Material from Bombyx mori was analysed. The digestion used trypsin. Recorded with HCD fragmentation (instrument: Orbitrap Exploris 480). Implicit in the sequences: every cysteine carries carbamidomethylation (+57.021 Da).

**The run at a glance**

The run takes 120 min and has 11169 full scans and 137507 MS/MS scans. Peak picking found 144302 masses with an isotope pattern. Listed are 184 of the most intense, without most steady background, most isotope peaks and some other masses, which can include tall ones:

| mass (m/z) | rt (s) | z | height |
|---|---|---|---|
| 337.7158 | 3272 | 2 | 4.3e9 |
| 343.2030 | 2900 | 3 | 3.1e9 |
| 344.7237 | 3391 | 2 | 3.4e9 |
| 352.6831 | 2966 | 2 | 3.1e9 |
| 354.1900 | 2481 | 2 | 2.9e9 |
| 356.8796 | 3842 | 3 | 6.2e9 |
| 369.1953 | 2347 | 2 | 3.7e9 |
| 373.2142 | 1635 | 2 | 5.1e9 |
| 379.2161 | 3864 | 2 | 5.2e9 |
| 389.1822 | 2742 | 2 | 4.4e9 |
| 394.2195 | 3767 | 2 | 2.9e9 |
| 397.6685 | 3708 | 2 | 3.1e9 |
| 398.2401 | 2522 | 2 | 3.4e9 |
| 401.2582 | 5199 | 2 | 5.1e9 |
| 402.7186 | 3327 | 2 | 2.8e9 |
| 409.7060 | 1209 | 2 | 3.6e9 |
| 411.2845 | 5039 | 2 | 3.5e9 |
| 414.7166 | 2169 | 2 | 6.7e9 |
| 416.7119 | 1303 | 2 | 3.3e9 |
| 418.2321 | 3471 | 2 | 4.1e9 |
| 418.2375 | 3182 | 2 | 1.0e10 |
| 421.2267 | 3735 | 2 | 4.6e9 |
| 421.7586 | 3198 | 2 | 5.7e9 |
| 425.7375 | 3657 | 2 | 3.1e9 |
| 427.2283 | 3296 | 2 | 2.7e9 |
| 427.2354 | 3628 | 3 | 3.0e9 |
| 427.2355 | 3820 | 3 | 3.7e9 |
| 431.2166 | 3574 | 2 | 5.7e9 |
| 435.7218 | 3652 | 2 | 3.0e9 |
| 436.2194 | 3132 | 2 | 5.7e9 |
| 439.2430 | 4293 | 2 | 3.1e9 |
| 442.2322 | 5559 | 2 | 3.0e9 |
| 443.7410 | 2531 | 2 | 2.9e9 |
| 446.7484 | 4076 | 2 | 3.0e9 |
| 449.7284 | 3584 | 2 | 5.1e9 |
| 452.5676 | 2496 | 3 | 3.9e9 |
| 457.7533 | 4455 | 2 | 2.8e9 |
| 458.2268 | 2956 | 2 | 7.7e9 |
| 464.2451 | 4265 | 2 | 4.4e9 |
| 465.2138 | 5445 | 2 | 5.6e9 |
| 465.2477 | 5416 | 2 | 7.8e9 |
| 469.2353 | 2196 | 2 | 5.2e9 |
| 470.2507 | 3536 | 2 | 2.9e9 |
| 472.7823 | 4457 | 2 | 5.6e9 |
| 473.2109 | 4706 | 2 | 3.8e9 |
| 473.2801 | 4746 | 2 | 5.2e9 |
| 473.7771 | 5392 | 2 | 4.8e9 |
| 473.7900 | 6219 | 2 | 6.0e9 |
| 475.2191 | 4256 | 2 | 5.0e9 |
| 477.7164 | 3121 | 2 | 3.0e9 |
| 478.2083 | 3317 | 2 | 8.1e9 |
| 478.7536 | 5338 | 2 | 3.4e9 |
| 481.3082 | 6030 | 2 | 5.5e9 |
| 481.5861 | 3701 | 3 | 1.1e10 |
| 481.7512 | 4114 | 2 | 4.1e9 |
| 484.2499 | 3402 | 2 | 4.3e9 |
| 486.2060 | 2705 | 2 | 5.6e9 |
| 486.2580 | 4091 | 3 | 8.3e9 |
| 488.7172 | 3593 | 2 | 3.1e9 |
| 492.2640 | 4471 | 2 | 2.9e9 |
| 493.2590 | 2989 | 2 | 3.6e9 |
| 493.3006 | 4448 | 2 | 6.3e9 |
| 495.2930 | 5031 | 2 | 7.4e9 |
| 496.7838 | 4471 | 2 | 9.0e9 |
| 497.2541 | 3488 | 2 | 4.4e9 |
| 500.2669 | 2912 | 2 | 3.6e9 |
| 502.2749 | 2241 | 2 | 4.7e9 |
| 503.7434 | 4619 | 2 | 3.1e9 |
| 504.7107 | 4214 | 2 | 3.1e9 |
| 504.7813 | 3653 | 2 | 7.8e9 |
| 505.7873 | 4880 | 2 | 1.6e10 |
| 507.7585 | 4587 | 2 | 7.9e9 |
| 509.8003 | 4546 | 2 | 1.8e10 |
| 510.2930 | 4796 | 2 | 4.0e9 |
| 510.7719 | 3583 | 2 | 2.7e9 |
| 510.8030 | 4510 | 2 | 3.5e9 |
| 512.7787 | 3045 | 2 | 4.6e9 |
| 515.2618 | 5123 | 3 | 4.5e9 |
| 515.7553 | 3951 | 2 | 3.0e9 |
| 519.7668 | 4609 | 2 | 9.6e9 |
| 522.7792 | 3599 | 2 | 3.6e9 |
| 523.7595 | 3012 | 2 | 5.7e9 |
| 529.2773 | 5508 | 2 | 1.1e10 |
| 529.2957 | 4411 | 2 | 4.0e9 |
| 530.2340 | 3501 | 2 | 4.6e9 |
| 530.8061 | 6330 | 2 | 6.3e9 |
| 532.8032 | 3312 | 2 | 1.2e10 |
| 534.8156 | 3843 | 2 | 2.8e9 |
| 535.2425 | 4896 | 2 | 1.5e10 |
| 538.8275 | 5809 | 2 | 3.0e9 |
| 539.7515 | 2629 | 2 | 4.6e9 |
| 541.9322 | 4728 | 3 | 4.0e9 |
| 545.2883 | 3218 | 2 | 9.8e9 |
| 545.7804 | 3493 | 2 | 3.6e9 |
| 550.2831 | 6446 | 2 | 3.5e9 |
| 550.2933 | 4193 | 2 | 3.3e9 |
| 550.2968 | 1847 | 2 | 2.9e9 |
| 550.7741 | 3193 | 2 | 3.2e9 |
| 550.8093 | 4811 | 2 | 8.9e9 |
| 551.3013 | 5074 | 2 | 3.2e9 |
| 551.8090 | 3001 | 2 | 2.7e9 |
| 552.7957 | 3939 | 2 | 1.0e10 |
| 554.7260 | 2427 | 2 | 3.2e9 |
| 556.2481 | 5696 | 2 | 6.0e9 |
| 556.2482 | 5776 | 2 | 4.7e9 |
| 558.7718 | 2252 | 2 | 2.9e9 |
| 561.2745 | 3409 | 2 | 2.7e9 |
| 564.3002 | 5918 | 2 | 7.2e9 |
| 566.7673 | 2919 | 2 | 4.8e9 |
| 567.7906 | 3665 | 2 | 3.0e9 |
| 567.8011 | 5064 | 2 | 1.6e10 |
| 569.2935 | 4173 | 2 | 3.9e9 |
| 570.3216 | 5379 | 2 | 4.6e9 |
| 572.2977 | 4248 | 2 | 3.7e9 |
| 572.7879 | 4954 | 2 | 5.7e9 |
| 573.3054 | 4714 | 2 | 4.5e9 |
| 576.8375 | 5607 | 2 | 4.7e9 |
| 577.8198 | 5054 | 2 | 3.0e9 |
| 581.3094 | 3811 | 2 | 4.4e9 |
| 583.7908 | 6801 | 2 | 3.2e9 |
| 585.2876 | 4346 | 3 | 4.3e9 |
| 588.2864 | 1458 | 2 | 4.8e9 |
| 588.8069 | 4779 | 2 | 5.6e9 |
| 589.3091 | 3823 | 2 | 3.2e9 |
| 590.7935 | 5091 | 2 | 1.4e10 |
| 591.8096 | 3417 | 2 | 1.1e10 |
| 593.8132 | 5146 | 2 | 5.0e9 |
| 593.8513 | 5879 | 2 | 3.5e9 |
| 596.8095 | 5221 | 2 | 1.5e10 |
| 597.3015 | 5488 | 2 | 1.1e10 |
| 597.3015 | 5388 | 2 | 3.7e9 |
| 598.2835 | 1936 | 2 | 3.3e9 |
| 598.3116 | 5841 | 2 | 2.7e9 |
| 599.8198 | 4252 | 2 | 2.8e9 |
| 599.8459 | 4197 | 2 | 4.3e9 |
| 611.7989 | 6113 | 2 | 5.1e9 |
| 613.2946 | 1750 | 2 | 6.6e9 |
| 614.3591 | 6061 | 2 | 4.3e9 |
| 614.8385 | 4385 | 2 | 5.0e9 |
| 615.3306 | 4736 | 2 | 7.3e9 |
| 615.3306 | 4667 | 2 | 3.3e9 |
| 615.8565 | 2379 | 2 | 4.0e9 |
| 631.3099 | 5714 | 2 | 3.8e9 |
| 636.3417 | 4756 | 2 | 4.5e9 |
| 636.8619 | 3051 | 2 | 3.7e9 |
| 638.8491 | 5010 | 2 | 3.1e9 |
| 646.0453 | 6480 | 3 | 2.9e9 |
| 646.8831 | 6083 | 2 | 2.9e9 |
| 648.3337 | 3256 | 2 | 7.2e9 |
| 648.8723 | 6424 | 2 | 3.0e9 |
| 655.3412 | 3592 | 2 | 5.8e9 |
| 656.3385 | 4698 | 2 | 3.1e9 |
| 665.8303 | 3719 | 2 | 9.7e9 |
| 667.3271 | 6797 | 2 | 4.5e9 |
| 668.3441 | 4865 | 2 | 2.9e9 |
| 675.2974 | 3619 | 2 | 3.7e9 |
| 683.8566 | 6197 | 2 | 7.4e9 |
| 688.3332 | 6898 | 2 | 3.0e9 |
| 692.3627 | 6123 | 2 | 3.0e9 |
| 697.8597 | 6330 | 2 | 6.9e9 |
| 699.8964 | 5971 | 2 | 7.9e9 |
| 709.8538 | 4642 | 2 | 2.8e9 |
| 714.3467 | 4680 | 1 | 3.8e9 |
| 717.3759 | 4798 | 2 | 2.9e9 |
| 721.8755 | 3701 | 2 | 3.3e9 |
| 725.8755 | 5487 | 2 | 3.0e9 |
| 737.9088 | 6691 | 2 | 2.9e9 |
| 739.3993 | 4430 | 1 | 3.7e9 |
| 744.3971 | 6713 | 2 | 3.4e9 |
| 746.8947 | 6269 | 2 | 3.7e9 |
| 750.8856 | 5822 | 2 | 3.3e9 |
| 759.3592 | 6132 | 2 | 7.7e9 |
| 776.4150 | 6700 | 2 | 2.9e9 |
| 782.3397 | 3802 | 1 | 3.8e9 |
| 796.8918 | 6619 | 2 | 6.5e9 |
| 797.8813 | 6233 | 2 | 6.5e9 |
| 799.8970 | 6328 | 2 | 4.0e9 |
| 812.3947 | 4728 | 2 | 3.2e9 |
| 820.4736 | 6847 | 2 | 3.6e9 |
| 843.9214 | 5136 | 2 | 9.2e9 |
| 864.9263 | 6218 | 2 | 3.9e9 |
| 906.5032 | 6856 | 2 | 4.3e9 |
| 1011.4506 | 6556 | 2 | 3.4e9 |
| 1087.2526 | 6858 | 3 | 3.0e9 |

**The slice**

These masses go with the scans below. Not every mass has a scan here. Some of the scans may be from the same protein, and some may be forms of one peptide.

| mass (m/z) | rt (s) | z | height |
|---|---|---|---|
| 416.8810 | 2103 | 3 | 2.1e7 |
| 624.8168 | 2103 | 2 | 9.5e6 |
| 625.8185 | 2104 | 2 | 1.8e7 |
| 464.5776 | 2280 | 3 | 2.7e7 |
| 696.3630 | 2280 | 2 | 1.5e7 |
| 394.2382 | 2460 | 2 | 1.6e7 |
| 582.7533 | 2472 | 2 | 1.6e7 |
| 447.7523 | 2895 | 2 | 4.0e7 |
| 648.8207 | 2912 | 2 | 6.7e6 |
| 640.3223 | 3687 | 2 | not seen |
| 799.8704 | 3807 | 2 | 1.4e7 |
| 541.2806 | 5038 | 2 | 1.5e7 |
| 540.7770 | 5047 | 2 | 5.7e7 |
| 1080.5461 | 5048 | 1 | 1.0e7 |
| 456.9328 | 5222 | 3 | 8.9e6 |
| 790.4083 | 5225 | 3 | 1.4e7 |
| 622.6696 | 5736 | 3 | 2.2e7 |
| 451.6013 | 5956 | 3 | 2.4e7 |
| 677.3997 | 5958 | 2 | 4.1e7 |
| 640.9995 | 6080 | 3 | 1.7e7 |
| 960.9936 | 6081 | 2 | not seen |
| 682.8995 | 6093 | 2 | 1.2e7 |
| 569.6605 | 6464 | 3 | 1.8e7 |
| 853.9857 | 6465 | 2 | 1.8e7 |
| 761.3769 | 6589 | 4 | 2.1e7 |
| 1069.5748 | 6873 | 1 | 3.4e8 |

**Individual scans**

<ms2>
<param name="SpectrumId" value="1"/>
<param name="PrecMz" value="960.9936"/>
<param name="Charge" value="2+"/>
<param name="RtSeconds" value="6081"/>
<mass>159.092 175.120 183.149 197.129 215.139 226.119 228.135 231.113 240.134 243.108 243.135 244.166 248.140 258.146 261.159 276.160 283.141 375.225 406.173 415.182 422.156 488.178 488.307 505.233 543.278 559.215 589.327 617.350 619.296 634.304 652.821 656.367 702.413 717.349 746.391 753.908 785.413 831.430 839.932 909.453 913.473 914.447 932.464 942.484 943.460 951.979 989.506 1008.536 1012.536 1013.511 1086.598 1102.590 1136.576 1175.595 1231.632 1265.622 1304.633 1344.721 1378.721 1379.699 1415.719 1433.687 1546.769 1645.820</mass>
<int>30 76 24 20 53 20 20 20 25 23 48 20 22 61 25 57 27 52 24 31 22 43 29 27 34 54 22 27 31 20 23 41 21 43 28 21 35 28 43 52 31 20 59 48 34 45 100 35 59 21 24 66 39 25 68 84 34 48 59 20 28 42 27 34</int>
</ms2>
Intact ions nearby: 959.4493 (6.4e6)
Proposed peptide: LEGDKLEQVYEELVEK
Match confidence: 99%
Alternative assignments: nothing close
Source protein: Tripeptidyl-peptidase 2 (A0A8R1WFF1)
Annotation:
276.160 → y2
375.225 → y3
488.307 → y4
617.350 → y5
746.391 → y6
909.453 → y7
1008.536 → y8
1136.576 → y9
1265.622 → y10
1378.721 → y11
753.908 → y12(2+)
839.932 → y14(2+)
243.135 → b2
415.182 → b4
543.278 → b5
656.367 → b6
785.413 → b7
913.473 → b8
1012.536 → b9
1175.595 → b10
1304.633 → b11
652.821 → b11(2+)
1433.687 → b12
717.349 → b12(2+)
1546.769 → b13
1645.820 → b14
258.146 → y2-H2O
831.430 → y14-NH3(2+)
215.139 → a2
951.979 → precursor-H2O(2+)
228.135 → int. QV
422.156 → int. YEE

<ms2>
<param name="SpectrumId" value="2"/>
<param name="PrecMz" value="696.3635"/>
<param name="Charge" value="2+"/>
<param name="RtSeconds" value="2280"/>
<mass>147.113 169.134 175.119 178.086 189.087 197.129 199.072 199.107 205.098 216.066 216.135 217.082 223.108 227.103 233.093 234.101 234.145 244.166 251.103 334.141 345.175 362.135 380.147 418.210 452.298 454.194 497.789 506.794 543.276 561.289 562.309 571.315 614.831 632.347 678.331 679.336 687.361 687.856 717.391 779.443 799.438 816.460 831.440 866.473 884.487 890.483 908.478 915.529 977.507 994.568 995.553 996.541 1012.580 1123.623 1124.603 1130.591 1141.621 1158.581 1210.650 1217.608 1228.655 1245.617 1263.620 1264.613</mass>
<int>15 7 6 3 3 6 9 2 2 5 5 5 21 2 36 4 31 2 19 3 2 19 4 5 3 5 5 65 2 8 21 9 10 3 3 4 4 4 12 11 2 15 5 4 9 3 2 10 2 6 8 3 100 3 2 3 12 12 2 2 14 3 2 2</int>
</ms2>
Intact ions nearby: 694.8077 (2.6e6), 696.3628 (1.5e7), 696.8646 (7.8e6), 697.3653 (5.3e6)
Proposed peptide: YSEPVVRPTESK
Match confidence: 99%
Alternative assignments: nothing close
Source protein: Tripeptidyl-peptidase 2 (A0A8R1WFF1)
Annotation:
147.113 → y1
234.145 → y2
561.289 → y5
717.391 → y6
816.460 → y7
915.529 → y8
1012.580 → y9
506.794 → y9(2+)
1141.621 → y10
571.315 → y10(2+)
1228.655 → y11
614.831 → y11(2+)
251.103 → b2
380.147 → b3
831.440 → b7
1158.581 → b10
1245.617 → b11
216.135 → y2-H2O
345.175 → y3-H2O
543.276 → y5-H2O
799.438 → y7-NH3
994.568 → y9-H2O
995.553 → y9-NH3
497.789 → y9-H2O(2+)
1123.623 → y10-H2O
1124.603 → y10-NH3
562.309 → y10-H2O(2+)
1210.650 → y11-H2O
233.093 → b2-H2O
362.135 → b3-H2O
223.108 → a2
1130.591 → a10
687.361 → precursor-H2O(2+)
687.856 → precursor-NH3(2+)
169.134 → int. PV-CO
189.087 → int. SE-CO
197.129 → int. PV
199.072 → int. SE-H2O
199.107 → int. PT
217.082 → int. SE
227.103 → int. EP
452.298 → int. PVVR

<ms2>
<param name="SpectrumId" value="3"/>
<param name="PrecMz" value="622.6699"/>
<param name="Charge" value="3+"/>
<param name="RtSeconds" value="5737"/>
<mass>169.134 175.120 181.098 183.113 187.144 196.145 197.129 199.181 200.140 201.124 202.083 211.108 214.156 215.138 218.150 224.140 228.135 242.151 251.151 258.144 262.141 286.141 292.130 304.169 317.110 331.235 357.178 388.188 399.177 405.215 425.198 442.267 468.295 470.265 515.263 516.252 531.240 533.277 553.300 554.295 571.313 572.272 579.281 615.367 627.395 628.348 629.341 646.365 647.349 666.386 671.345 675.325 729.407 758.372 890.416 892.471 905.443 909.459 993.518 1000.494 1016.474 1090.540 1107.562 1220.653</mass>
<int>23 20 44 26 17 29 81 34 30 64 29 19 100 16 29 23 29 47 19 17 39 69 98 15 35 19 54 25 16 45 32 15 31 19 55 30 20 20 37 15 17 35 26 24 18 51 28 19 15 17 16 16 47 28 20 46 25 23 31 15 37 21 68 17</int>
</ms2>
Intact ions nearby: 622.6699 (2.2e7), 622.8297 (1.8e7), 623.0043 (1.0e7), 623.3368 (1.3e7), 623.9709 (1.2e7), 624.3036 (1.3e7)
Proposed peptide: QIYQLINTYNFHLAK
Match confidence: 99%
Alternative assignments: nothing close
Source protein: Tripeptidyl-peptidase 2 (A0A8R1WFF1)
Annotation:
218.150 → y2
331.235 → y3
468.295 → y4
615.367 → y5
729.407 → y6
892.471 → y7
993.518 → y8
1107.562 → y9
1220.653 → y10
242.151 → b2
405.215 → b3
533.277 → b4
200.140 → y2-H2O
201.124 → y2-NH3
1090.540 → y9-NH3
224.140 → b2-H2O
388.188 → b3-NH3
515.263 → b4-H2O
516.252 → b4-NH3
628.348 → b5-H2O
214.156 → a2
228.135 → int. IN
251.151 → int. HL
292.130 → int. YQ
399.177 → int. NFH
442.267 → int. LINT

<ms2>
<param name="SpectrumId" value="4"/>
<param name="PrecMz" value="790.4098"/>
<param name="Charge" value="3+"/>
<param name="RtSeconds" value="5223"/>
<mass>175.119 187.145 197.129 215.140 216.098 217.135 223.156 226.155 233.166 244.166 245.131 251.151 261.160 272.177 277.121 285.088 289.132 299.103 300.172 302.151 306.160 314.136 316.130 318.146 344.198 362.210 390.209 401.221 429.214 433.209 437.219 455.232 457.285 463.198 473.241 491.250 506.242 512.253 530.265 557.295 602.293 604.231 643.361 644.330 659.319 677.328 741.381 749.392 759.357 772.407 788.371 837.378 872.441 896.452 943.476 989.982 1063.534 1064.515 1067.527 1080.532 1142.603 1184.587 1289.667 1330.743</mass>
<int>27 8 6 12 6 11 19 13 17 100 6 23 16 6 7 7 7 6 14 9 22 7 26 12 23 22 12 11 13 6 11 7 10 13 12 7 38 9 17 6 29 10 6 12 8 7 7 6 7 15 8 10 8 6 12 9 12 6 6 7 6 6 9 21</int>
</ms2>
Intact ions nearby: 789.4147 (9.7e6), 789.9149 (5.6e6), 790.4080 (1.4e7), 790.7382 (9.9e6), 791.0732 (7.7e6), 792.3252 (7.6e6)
Proposed peptide: FPGYLGAHVAYLHAIDSPTDPK
Match confidence: 90%
Alternative assignments: nothing close
Source protein: Tripeptidyl-peptidase 2 (A0A8R1WFF1)
Annotation:
244.166 → y2
557.295 → y5
644.330 → y6
759.357 → y7
872.441 → y8
943.476 → y9
1080.532 → y10
896.452 → y17(2+)
741.381 → y21(3+)
245.131 → b2
302.151 → b3
1289.667 → b12
749.392 → b14(2+)
1063.534 → b20(2+)
226.155 → y2-H2O
217.135 → a2
314.136 → int. PTD
318.146 → int. PGY
437.219 → int. HAID

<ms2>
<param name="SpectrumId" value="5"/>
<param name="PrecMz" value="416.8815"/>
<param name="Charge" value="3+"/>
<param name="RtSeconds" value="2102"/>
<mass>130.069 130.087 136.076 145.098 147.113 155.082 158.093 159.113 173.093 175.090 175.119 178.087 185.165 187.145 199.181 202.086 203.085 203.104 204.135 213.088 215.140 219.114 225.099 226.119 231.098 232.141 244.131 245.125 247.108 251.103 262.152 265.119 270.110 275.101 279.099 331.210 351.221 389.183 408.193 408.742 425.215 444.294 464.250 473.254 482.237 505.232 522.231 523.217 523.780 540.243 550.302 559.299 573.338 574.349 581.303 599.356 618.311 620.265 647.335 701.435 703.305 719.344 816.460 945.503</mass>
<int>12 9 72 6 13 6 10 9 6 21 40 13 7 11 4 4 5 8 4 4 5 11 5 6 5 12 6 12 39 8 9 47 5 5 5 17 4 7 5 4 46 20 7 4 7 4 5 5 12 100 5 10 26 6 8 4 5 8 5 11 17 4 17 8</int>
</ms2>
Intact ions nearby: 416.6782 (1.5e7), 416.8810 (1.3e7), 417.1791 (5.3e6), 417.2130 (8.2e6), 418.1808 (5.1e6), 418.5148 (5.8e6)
Proposed peptide: MATEDKEIVGR
Match confidence: 99%
Alternative assignments: nothing close
Source protein: Tripeptidyl-peptidase 2 (A0A8R1WFF1)
Annotation:
175.119 → y1
232.141 → y2
331.210 → y3
444.294 → y4
573.338 → y5
701.435 → y6
351.221 → y6(2+)
816.460 → y7
945.503 → y8
473.254 → y8(2+)
523.780 → y9(2+)
559.299 → y10(2+)
203.085 → b2
158.093 → y1-NH3
464.250 → y8-H2O(2+)
175.090 → a2

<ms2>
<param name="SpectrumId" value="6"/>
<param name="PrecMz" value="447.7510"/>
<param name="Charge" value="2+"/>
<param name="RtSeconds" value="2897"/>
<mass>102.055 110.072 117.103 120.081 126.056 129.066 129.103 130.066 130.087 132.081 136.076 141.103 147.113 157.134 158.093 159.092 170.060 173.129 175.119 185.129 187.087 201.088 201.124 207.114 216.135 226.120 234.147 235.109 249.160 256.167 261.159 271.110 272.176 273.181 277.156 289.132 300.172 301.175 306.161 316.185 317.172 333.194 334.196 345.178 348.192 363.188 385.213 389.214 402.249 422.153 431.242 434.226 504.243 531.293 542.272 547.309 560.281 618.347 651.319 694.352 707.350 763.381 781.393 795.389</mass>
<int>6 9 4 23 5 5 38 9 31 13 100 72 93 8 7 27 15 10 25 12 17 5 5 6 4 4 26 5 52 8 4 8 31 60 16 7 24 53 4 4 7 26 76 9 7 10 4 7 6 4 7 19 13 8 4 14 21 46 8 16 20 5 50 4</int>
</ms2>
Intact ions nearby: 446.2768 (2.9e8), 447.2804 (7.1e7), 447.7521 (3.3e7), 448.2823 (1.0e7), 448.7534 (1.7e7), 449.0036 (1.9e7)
Proposed peptide: LYALAESK
Match confidence: 99%
Alternative assignments: nothing close
Source protein: Tripeptidyl-peptidase 2 (A0A8R1WFF1)
Annotation:
147.113 → y1
234.147 → y2
363.188 → y3
434.226 → y4
547.309 → y5
618.347 → y6
277.156 → b2
348.192 → b3
129.103 → y1-H2O
130.087 → y1-NH3
216.135 → y2-H2O
345.178 → y3-H2O
249.160 → a2
256.167 → int. ALA
102.055 → imm(E)
136.076 → imm(Y)

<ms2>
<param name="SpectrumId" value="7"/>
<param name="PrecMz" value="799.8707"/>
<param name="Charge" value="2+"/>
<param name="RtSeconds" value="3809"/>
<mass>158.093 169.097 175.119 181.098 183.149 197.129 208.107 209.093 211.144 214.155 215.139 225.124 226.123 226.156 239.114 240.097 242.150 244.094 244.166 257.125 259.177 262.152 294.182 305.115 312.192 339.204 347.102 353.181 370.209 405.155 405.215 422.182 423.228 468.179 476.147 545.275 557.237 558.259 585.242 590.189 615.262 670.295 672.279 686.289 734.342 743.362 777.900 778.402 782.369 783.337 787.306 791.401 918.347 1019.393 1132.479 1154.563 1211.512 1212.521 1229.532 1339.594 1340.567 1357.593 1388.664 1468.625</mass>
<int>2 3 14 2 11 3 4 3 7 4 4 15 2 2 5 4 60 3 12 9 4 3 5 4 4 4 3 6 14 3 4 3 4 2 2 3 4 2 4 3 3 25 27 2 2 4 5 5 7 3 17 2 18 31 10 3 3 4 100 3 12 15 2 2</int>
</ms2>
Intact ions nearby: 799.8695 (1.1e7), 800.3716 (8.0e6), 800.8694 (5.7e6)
Proposed peptide: LQQPITMDSYCSR
Match confidence: 99%
Alternative assignments: nothing close
Source protein: Tripeptidyl-peptidase 2 (A0A8R1WFF1)
Annotation:
175.119 → y1
262.152 → y2
422.182 → y3
585.242 → y4
672.279 → y5
787.306 → y6
918.347 → y7
1019.393 → y8
1132.479 → y9
1229.532 → y10
1357.593 → y11
242.150 → b2
370.209 → b3
158.093 → y1-NH3
405.155 → y3-NH3
1211.512 → y10-H2O
1340.567 → y11-NH3
670.295 → y11-H2O(2+)
1468.625 → y12-NH3
225.124 → b2-NH3
353.181 → b3-NH3
214.155 → a2
183.149 → int. PI-CO
197.129 → int. IT-H2O
211.144 → int. PI
215.139 → int. IT
257.125 → int. QQ
294.182 → int. PIT-H2O
312.192 → int. PIT
339.204 → int. QPI
558.259 → int. PITMD
1212.521 → y10-H2O 13C

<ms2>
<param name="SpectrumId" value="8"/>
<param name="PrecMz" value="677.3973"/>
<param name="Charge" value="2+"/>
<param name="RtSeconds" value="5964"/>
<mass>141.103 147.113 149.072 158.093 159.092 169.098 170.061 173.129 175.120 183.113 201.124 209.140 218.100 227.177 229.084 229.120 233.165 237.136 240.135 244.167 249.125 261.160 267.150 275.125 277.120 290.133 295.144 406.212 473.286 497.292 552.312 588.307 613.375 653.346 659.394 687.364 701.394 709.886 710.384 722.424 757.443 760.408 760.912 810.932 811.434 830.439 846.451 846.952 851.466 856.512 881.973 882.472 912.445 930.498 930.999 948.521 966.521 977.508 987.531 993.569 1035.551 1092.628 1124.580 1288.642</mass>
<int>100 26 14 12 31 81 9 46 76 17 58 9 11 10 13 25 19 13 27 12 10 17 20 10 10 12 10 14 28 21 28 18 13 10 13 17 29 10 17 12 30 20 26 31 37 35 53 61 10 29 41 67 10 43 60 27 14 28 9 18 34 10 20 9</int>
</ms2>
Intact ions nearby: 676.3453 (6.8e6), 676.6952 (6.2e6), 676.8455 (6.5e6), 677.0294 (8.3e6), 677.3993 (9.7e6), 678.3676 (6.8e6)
Proposed peptide: FLVHVMQLLPR selected as M+1
Match confidence: 70%
Alternative assignments: nothing close
Source protein: Tripeptidyl-peptidase 2 (A0A8R1WFF1), if the peptide is right
Annotation:
175.120 → y1
757.443 → y6
856.512 → y7
993.569 → y8
1092.628 → y9
261.160 → b2
497.292 → b4
158.093 → y1-NH3
233.165 → a2

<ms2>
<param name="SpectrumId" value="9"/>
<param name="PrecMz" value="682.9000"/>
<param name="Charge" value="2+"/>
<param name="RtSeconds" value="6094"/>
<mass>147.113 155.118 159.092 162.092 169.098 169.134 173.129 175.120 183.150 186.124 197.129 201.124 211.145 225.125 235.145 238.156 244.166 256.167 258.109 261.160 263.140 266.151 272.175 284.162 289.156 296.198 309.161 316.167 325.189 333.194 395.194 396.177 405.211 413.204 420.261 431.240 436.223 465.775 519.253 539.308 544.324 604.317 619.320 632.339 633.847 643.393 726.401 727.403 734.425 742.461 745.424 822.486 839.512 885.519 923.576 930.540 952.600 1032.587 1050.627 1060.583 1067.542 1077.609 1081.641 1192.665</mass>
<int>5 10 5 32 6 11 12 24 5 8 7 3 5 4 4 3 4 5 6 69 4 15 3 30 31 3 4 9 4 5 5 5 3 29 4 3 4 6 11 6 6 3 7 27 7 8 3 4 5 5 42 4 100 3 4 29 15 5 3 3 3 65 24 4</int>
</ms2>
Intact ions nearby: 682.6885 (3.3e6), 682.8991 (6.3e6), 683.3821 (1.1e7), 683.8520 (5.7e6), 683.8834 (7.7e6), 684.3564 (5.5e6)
Proposed peptide: (+42.01)-LQELPVVLQQR
Match confidence: 85%
Alternative assignments: nothing close
Source protein: Tripeptidyl-peptidase 2 (A0A8R1WFF1)
Annotation:
175.120 → y1
431.240 → y3
544.324 → y4
643.393 → y5
742.461 → y6
839.512 → y7
420.261 → y7(2+)
952.600 → y8
1081.641 → y9
284.162 → b2
413.204 → b3
822.486 → y7-NH3
1192.665 → y10-NH3
266.151 → b2-H2O
395.194 → b3-H2O
396.177 → b3-NH3
256.167 → a2
296.198 → int. PVV

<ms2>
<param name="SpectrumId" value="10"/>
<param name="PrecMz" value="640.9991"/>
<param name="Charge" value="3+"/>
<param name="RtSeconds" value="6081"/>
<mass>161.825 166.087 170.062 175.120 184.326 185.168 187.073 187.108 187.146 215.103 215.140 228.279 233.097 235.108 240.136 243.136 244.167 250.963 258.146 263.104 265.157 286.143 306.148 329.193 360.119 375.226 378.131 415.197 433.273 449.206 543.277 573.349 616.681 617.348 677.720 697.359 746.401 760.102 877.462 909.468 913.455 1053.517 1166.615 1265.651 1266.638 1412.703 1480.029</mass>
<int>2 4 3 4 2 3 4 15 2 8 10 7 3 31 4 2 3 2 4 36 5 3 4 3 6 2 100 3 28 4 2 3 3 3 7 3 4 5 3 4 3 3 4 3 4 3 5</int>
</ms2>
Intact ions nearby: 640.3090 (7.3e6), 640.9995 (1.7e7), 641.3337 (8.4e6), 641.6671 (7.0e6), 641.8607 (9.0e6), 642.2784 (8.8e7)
Same neutral mass as scan 1, at another charge and at about the same time. Shared peaks include that scan's b2, b5, b8, y3, y5, y6 and y7.
Proposed peptide: LEGDKLEQVYEELVEK
Match confidence: 90%
Alternative assignments: nothing close
Source protein: Tripeptidyl-peptidase 2 (A0A8R1WFF1)
Annotation:
375.226 → y3
617.348 → y5
746.401 → y6
909.468 → y7
1265.651 → y10
243.136 → b2
543.277 → b5
913.455 → b8
258.146 → y2-H2O
215.140 → a2

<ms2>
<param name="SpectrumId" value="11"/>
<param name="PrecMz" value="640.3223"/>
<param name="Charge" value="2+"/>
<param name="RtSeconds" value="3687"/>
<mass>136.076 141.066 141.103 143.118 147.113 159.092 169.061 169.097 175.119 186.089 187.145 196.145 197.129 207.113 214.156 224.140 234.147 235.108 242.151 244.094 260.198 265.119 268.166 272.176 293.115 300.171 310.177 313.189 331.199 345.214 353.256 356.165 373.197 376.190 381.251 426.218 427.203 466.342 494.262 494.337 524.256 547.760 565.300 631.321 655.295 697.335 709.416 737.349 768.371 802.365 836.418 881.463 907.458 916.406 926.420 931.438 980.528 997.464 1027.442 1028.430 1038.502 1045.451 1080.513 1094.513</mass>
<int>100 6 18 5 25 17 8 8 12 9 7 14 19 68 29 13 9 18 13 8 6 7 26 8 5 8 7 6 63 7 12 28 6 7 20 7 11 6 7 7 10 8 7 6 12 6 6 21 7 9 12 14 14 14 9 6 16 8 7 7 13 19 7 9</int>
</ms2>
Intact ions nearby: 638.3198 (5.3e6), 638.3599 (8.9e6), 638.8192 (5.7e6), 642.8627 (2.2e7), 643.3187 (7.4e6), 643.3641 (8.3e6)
Proposed peptide: QLMAVGDAYPSK
Match confidence: 99%
Alternative assignments: nothing close
Source protein: Tripeptidyl-peptidase 2 (A0A8R1WFF1)
Annotation:
147.113 → y1
234.147 → y2
331.199 → y3
494.262 → y4
565.300 → y5
737.349 → y7
836.418 → y8
907.458 → y9
1038.502 → y10
242.151 → b2
313.189 → y3-H2O
224.140 → b2-H2O
356.165 → b3-NH3
426.218 → b4-H2O
427.203 → b4-NH3
697.335 → b7-H2O
768.371 → b8-H2O
931.438 → b9-H2O
214.156 → a2
631.321 → precursor-H2O(2+)
207.113 → int. AY-CO
235.108 → int. AY
244.094 → int. GDA
136.076 → imm(Y)

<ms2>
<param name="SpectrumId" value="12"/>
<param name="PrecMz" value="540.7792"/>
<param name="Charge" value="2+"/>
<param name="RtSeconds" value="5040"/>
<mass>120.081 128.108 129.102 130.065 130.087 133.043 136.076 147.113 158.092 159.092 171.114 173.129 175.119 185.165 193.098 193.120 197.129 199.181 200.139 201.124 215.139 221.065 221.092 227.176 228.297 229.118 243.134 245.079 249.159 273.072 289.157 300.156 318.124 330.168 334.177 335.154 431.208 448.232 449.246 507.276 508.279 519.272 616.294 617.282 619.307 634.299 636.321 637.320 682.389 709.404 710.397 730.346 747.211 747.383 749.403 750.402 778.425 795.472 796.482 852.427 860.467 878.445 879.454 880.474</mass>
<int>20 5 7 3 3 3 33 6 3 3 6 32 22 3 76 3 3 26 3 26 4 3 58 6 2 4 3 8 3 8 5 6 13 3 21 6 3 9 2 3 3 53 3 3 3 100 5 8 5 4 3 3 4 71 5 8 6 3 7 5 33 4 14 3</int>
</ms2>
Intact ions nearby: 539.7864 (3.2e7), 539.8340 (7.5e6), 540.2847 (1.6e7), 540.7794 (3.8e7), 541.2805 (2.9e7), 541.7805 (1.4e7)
Proposed peptide: GYLIDALCR
Match confidence: 99%
Alternative assignments: nothing close
Source protein: Tripeptidyl-peptidase 2 (A0A8R1WFF1)
Annotation:
175.119 → y1
335.154 → y2
448.232 → y3
519.272 → y4
634.299 → y5
747.383 → y6
860.467 → y7
221.092 → b2
334.177 → b3
158.092 → y1-NH3
318.124 → y2-NH3
431.208 → y3-NH3
616.294 → y5-H2O
193.098 → a2
199.181 → int. LI-CO
201.124 → int. ID-CO
227.176 → int. LI
229.118 → int. ID
300.156 → int. IDA
133.043 → imm(C(cam))
136.076 → imm(Y)

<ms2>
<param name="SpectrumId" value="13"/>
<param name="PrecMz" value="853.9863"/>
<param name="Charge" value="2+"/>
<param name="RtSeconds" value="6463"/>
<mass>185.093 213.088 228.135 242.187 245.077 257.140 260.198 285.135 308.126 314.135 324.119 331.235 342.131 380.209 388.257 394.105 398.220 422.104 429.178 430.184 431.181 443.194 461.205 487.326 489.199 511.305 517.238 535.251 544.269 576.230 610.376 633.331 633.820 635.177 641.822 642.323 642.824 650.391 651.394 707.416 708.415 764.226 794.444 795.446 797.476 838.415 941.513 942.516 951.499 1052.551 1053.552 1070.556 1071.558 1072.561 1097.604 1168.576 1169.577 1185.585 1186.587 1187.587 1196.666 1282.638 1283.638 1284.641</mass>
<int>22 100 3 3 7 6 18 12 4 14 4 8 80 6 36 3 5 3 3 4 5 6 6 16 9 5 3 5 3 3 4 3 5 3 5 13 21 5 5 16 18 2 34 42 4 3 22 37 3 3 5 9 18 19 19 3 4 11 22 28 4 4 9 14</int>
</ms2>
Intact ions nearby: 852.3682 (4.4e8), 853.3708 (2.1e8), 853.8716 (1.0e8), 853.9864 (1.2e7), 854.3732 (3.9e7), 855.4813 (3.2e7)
Proposed peptide: HFLIVPPEATWGVLK
Match confidence: 90%
Alternative assignments: nothing close
Source protein: Tripeptidyl-peptidase 2 (A0A8R1WFF1)
Annotation:
260.198 → y2
1097.604 → y10
1196.666 → y11
285.135 → b2
398.220 → b3
511.305 → b4
610.376 → b5
242.187 → y2-H2O
380.209 → b3-H2O
257.140 → a2

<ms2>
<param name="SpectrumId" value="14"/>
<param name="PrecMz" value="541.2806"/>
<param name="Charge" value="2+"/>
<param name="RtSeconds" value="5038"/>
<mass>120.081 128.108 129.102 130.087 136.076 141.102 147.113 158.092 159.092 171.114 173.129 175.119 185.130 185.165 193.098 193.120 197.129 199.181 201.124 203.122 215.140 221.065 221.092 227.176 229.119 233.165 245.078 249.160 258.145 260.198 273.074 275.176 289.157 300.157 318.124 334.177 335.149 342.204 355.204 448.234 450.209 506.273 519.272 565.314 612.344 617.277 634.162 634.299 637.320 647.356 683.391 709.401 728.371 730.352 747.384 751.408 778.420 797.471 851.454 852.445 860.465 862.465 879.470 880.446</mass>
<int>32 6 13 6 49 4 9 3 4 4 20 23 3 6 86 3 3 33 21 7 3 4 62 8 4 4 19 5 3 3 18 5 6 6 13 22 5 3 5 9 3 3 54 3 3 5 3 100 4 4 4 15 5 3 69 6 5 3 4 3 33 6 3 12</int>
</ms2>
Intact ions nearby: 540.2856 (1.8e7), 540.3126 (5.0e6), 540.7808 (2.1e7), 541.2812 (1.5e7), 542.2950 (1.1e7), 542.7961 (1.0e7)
Proposed peptide: GYLIDALCR selected as M+1
Match confidence: 99%
Alternative assignments: nothing close
Source protein: Tripeptidyl-peptidase 2 (A0A8R1WFF1)
Annotation:
175.119 → y1
335.149 → y2
448.234 → y3
519.272 → y4
634.299 → y5
747.384 → y6
860.465 → y7
221.092 → b2
334.177 → b3
158.092 → y1-NH3
318.124 → y2-NH3
617.277 → y5-NH3
730.352 → y6-NH3
193.098 → a2
185.130 → int. AL
199.181 → int. LI-CO
201.124 → int. ID-CO
227.176 → int. LI
229.119 → int. ID
300.157 → int. IDA
342.204 → int. LID
136.076 → imm(Y)

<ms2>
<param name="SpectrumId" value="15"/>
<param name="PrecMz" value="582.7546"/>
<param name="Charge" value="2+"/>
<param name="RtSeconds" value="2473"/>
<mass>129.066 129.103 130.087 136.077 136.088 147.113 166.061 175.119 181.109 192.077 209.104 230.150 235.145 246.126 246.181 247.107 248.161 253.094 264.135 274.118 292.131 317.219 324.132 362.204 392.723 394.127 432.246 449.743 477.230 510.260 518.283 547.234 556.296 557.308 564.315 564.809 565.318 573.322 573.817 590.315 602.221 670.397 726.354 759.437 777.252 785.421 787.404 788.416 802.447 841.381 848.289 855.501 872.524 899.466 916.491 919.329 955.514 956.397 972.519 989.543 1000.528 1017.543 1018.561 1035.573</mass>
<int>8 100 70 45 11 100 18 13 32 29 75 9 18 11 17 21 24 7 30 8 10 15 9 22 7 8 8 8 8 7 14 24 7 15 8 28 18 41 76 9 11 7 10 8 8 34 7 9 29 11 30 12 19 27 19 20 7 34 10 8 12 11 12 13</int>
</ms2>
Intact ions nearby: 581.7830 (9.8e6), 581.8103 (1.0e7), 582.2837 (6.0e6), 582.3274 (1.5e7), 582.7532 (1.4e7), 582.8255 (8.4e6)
Proposed peptide: AHDDYMDAVK
Match confidence: 99%
Alternative assignments: nothing close
Source protein: Tripeptidyl-peptidase 2 (A0A8R1WFF1)
Annotation:
147.113 → y1
246.181 → y2
317.219 → y3
432.246 → y4
726.354 → y6
841.381 → y7
956.397 → y8
547.234 → y9(2+)
209.104 → b2
324.132 → b3
602.221 → b5
848.289 → b7
919.329 → b8
129.103 → y1-H2O
130.087 → y1-NH3
181.109 → a2
394.127 → int. DDY
136.077 → imm(Y)

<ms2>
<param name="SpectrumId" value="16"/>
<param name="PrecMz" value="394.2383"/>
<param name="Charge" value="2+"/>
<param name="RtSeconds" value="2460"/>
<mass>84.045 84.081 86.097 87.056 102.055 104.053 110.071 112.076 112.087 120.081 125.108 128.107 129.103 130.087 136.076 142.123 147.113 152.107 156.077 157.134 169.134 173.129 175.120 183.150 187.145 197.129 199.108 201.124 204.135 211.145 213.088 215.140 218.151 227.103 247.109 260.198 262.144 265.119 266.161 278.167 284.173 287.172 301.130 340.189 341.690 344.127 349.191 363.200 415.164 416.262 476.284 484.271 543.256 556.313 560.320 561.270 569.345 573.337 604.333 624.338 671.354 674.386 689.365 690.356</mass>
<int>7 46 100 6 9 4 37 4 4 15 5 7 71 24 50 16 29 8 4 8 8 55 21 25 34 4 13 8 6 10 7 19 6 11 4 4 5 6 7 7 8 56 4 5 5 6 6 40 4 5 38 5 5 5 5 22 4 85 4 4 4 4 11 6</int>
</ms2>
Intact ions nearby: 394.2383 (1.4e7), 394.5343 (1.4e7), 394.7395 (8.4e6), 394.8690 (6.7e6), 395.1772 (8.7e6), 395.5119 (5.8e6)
Proposed peptide: LTPLTSR
Match confidence: 85%
Alternative assignments: nothing close
Source protein: Tripeptidyl-peptidase 2 (A0A8R1WFF1)
Annotation:
175.120 → y1
363.200 → y3
476.284 → y4
573.337 → y5
287.172 → y5(2+)
674.386 → y6
215.140 → b2
556.313 → y5-NH3
278.167 → y5-H2O(2+)
197.129 → b2-H2O
187.145 → a2
86.097 → imm(L/I)
112.087 → imm(R-NH3)

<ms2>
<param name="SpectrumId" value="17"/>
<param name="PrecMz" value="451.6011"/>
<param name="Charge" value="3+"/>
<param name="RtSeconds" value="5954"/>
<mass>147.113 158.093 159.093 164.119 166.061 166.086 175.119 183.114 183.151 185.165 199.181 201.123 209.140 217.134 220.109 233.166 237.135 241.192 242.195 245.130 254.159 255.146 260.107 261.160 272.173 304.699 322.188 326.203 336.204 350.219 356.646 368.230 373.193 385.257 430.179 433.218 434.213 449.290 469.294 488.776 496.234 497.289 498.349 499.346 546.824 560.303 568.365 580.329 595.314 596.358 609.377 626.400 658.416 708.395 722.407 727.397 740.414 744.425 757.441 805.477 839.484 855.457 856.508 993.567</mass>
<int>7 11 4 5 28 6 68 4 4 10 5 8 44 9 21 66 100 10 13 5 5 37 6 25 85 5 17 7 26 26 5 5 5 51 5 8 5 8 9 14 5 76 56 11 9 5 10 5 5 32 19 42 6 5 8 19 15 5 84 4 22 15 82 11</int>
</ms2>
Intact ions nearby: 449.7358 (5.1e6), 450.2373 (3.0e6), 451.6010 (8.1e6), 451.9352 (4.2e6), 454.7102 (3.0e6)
Proposed peptide: FLVHVMQLLPR
Match confidence: 99%
Alternative assignments: nothing close
Source protein: Tripeptidyl-peptidase 2 (A0A8R1WFF1)
Annotation:
175.119 → y1
272.173 → y2
385.257 → y3
626.400 → y5
757.441 → y6
856.508 → y7
993.567 → y8
546.824 → y9(2+)
261.160 → b2
497.289 → b4
596.358 → b5
727.397 → b6
855.457 → b7
158.093 → y1-NH3
255.146 → y2-NH3
368.230 → y3-NH3
609.377 → y5-NH3
740.414 → y6-NH3
839.484 → y7-NH3
488.776 → y8-NH3(2+)
233.166 → a2
469.294 → a4
568.365 → a5
209.140 → int. VH-CO
237.135 → int. VH
260.107 → int. MQ
336.204 → int. VHV
350.219 → int. LVH
373.193 → int. MQL
449.290 → int. LVHV
496.234 → int. HVMQ

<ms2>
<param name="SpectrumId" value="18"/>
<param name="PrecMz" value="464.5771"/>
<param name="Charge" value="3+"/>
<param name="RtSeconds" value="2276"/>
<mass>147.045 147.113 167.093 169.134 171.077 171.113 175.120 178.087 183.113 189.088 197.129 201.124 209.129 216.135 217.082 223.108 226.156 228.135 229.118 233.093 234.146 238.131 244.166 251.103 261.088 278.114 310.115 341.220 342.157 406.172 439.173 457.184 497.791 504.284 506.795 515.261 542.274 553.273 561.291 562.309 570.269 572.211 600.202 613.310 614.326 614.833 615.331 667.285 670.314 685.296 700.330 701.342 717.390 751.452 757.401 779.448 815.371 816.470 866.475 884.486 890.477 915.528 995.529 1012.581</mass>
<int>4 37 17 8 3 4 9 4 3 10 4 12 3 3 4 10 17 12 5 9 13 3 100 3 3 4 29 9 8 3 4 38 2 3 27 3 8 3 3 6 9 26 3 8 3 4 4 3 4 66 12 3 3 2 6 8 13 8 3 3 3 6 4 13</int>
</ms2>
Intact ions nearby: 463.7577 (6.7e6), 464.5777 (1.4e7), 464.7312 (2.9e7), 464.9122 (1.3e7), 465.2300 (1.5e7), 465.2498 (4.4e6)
Same neutral mass as scan 2, in a different charge state and at about the same time. Recurring here: scan 2's y1, y2, y5, y6, y8, y9, y9(2+) and y11(2+).
Proposed peptide: YSEPVVRPTESK
Match confidence: 99%
Alternative assignments: nothing close
Source protein: Tripeptidyl-peptidase 2 (A0A8R1WFF1)
Annotation:
147.113 → y1
234.146 → y2
561.291 → y5
717.390 → y6
915.528 → y8
1012.581 → y9
506.795 → y9(2+)
614.833 → y11(2+)
251.103 → b2
216.135 → y2-H2O
497.791 → y9-H2O(2+)
562.309 → y10-H2O(2+)
233.093 → b2-H2O
223.108 → a2
615.331 → y11(2+) 13C

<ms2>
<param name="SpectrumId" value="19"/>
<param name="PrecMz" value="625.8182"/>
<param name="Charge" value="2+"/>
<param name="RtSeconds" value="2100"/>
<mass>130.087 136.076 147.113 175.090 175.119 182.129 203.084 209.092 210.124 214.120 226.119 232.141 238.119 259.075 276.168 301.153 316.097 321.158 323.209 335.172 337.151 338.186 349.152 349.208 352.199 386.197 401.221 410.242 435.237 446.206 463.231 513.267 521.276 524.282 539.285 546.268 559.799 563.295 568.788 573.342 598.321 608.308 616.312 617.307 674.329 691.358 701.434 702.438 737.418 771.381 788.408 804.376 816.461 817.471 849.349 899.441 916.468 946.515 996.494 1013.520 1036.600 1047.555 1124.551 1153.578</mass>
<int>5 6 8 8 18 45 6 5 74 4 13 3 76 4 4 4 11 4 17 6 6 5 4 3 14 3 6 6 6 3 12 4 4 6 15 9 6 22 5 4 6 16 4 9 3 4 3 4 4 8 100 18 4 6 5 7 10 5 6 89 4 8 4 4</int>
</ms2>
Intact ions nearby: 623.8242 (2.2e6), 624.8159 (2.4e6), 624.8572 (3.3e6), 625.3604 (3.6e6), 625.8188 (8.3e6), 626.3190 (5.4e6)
Proposed peptide: MATEDKEIVGR selected as M+2
Match confidence: 55%
Alternative assignments: nothing close
Source protein: Tripeptidyl-peptidase 2 (A0A8R1WFF1), if the peptide is right
Annotation:
175.119 → y1
232.141 → y2
573.342 → y5
701.434 → y6
816.461 → y7
203.084 → b2
175.090 → a2
616.312 → precursor-NH3(2+)
702.438 → y6 13C
817.471 → y7 13C

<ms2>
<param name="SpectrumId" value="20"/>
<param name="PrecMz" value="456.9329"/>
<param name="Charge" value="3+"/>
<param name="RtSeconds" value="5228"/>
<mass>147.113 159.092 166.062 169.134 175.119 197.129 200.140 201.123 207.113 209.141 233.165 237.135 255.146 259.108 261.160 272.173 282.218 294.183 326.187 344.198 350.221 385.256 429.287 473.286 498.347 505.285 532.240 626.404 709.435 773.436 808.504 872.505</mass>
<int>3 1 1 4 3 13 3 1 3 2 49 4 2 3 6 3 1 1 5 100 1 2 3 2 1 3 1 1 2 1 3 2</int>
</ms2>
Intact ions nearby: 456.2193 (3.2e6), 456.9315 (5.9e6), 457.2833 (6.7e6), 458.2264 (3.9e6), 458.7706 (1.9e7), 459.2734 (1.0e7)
Relative to scan 17, the neutral mass is about 16.00 Da heavier. Shared peaks include scan 17's b2, y1, y2, y3 and y5. Shifted by that mass: scan 17's y6 to 773.436, y7 to 872.505.
Proposed peptide: FLVHVM(+15.99)QLLPR
Match confidence: 99%
Alternative assignments: nothing close
Source protein: Tripeptidyl-peptidase 2 (A0A8R1WFF1)
Annotation:
175.119 → y1
272.173 → y2
385.256 → y3
498.347 → y4
626.404 → y5
773.436 → y6
872.505 → y7
505.285 → y8(2+)
261.160 → b2
255.146 → y2-NH3
709.435 → y6-CH4SO
808.504 → y7-CH4SO
473.286 → y8-CH4SO(2+)
233.165 → a2
350.221 → int. LVH

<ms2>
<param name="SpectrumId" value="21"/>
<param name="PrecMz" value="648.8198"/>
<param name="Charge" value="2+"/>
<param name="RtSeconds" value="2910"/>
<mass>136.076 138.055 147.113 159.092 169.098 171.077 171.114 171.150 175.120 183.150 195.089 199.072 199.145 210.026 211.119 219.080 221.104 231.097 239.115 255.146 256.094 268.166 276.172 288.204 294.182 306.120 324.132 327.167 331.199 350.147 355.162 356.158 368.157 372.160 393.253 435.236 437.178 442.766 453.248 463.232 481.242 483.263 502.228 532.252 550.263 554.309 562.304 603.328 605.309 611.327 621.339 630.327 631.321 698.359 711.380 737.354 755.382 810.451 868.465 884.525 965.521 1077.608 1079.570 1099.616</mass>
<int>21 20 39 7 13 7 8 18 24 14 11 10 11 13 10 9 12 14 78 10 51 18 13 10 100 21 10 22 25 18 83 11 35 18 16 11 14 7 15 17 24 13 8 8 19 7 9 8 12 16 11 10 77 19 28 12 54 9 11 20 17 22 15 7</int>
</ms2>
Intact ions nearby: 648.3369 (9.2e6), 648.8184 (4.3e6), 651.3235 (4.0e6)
Proposed peptide: no reliable match

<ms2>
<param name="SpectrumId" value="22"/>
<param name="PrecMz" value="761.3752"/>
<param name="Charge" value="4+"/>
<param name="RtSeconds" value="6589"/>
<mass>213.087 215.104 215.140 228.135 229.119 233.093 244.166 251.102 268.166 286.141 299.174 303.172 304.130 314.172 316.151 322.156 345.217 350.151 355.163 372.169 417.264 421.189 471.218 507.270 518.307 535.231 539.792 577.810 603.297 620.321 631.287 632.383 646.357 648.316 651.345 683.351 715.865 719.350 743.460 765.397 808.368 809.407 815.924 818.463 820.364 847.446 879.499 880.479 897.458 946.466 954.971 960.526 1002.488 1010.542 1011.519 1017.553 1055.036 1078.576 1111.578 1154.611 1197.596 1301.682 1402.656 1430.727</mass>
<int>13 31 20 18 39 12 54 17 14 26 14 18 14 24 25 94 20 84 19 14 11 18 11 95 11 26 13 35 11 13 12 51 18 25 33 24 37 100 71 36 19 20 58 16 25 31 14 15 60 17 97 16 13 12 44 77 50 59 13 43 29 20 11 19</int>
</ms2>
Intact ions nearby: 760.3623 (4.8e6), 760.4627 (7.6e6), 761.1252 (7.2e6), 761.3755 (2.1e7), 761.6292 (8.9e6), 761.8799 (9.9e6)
Proposed peptide: YWANIGDLSLDYTVEFHGLKPDFGQR selected as M+1
Match confidence: 99%
Alternative assignments: nothing close
Source protein: Tripeptidyl-peptidase 2 (A0A8R1WFF1)
Annotation:
507.270 → y4
719.350 → y6
847.446 → y7
960.526 → y8
1017.553 → y9
1154.611 → y10
577.810 → y10(2+)
1301.682 → y11
651.345 → y11(2+)
1430.727 → y12
715.865 → y12(2+)
765.397 → y13(2+)
815.924 → y14(2+)
897.458 → y15(2+)
954.971 → y16(2+)
1011.519 → y17(2+)
1055.036 → y18(2+)
1111.578 → y19(2+)
1197.596 → y21(2+)
350.151 → b2
421.189 → b3
535.231 → b4
648.316 → b5
820.364 → b7
946.466 → y16-NH3(2+)
631.287 → b5-NH3
322.156 → a2
620.321 → a5
213.087 → int. PD
228.135 → int. NI
229.119 → int. DL
286.141 → int. IGD
299.174 → int. ANI
316.151 → int. DLS
372.169 → int. WAN

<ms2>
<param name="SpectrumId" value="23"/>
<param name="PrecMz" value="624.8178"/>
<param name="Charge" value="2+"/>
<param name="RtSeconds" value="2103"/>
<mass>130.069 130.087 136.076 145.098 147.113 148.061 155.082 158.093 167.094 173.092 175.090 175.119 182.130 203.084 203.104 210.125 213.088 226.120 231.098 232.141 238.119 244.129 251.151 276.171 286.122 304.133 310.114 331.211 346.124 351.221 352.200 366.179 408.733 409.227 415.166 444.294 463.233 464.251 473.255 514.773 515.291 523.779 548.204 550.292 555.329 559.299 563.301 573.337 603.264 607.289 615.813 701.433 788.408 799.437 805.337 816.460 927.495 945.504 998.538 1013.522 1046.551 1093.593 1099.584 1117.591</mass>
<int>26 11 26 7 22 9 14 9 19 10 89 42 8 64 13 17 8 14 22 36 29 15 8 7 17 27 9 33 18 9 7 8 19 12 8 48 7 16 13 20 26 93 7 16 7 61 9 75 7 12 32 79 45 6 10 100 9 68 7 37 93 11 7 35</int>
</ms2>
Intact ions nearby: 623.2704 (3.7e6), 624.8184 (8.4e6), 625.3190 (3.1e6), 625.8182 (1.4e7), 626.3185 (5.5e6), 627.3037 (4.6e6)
The same neutral mass as scan 5, at another charge and at about the same time. The peaks in common include that scan's y5, y6, y6(2+), y7, y8, y8(2+), y9(2+) and y10(2+).
Proposed peptide: MATEDKEIVGR
Match confidence: 99%
Alternative assignments: nothing close
Source protein: Tripeptidyl-peptidase 2 (A0A8R1WFF1)
Annotation:
175.119 → y1
232.141 → y2
331.211 → y3
444.294 → y4
573.337 → y5
701.433 → y6
351.221 → y6(2+)
816.460 → y7
408.733 → y7(2+)
945.504 → y8
473.255 → y8(2+)
1046.551 → y9
523.779 → y9(2+)
1117.591 → y10
559.299 → y10(2+)
203.084 → b2
304.133 → b3
548.204 → b5
805.337 → b7
158.093 → y1-NH3
555.329 → y5-H2O
799.437 → y7-NH3
927.495 → y8-H2O
464.251 → y8-H2O(2+)
514.773 → y9-H2O(2+)
1099.584 → y10-H2O
550.292 → y10-H2O(2+)
286.122 → b3-H2O
415.166 → b4-H2O
175.090 → a2
615.813 → precursor-H2O(2+)
145.098 → int. AT-CO
155.082 → int. AT-H2O
173.092 → int. AT
203.104 → int. TE-CO
213.088 → int. TE-H2O
231.098 → int. TE
244.129 → int. DK
346.124 → int. TED

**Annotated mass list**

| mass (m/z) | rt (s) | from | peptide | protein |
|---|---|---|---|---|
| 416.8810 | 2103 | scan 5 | MATEDKEIVGR | Tripeptidyl-peptidase 2 (A0A8R1WFF1) |
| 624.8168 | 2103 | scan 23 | MATEDKEIVGR | Tripeptidyl-peptidase 2 (A0A8R1WFF1) |
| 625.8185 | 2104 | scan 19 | MATEDKEIVGR selected as M+2 (uncertain) | Tripeptidyl-peptidase 2 (A0A8R1WFF1), if the peptide is right |
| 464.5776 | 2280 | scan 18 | YSEPVVRPTESK | Tripeptidyl-peptidase 2 (A0A8R1WFF1) |
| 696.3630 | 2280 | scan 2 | YSEPVVRPTESK | Tripeptidyl-peptidase 2 (A0A8R1WFF1) |
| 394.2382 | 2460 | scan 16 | LTPLTSR | Tripeptidyl-peptidase 2 (A0A8R1WFF1) |
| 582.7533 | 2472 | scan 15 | AHDDYMDAVK | Tripeptidyl-peptidase 2 (A0A8R1WFF1) |
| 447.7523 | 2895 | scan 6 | LYALAESK | Tripeptidyl-peptidase 2 (A0A8R1WFF1) |
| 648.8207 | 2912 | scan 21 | unknown | - |
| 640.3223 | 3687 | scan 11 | QLMAVGDAYPSK | Tripeptidyl-peptidase 2 (A0A8R1WFF1) |
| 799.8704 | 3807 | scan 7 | LQQPITMDSYCSR | Tripeptidyl-peptidase 2 (A0A8R1WFF1) |
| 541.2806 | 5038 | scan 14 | GYLIDALCR selected as M+1 | Tripeptidyl-peptidase 2 (A0A8R1WFF1) |
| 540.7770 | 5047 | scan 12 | GYLIDALCR | Tripeptidyl-peptidase 2 (A0A8R1WFF1) |
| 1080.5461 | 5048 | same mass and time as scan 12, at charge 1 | GYLIDALCR | Tripeptidyl-peptidase 2 (A0A8R1WFF1) |
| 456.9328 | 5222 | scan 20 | FLVHVM(+15.99)QLLPR | Tripeptidyl-peptidase 2 (A0A8R1WFF1) |
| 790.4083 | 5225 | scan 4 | FPGYLGAHVAYLHAIDSPTDPK | Tripeptidyl-peptidase 2 (A0A8R1WFF1) |
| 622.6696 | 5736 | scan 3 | QIYQLINTYNFHLAK | Tripeptidyl-peptidase 2 (A0A8R1WFF1) |
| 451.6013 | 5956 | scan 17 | FLVHVMQLLPR | Tripeptidyl-peptidase 2 (A0A8R1WFF1) |
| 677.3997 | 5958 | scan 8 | FLVHVMQLLPR selected as M+1 (uncertain) | Tripeptidyl-peptidase 2 (A0A8R1WFF1), if the peptide is right |
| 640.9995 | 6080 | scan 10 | LEGDKLEQVYEELVEK | Tripeptidyl-peptidase 2 (A0A8R1WFF1) |
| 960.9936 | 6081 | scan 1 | LEGDKLEQVYEELVEK | Tripeptidyl-peptidase 2 (A0A8R1WFF1) |
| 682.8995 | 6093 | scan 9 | (+42.01)-LQELPVVLQQR | Tripeptidyl-peptidase 2 (A0A8R1WFF1) |
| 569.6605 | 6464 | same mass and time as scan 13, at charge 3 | HFLIVPPEATWGVLK | Tripeptidyl-peptidase 2 (A0A8R1WFF1) |
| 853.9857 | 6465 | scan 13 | HFLIVPPEATWGVLK | Tripeptidyl-peptidase 2 (A0A8R1WFF1) |
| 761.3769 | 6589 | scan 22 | YWANIGDLSLDYTVEFHGLKPDFGQR selected as M+1 | Tripeptidyl-peptidase 2 (A0A8R1WFF1) |
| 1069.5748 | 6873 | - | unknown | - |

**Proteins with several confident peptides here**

- Scans 1, 2, 3, 4, 5, 6, 7, 9, 10, 11, 12, 13, 14, 15, 16, 17, 18, 20, 22 and 23: 15 peptides of Tripeptidyl-peptidase 2 (A0A8R1WFF1). These scans cover residues 746-782, 821-846, 876-894, 902-916, 949-960, 987-1010, 1096-1105, 1115-1152, 1213-1221 and 1229-1236 of its 1332 residues. Scans 8 and 19 may belong here too.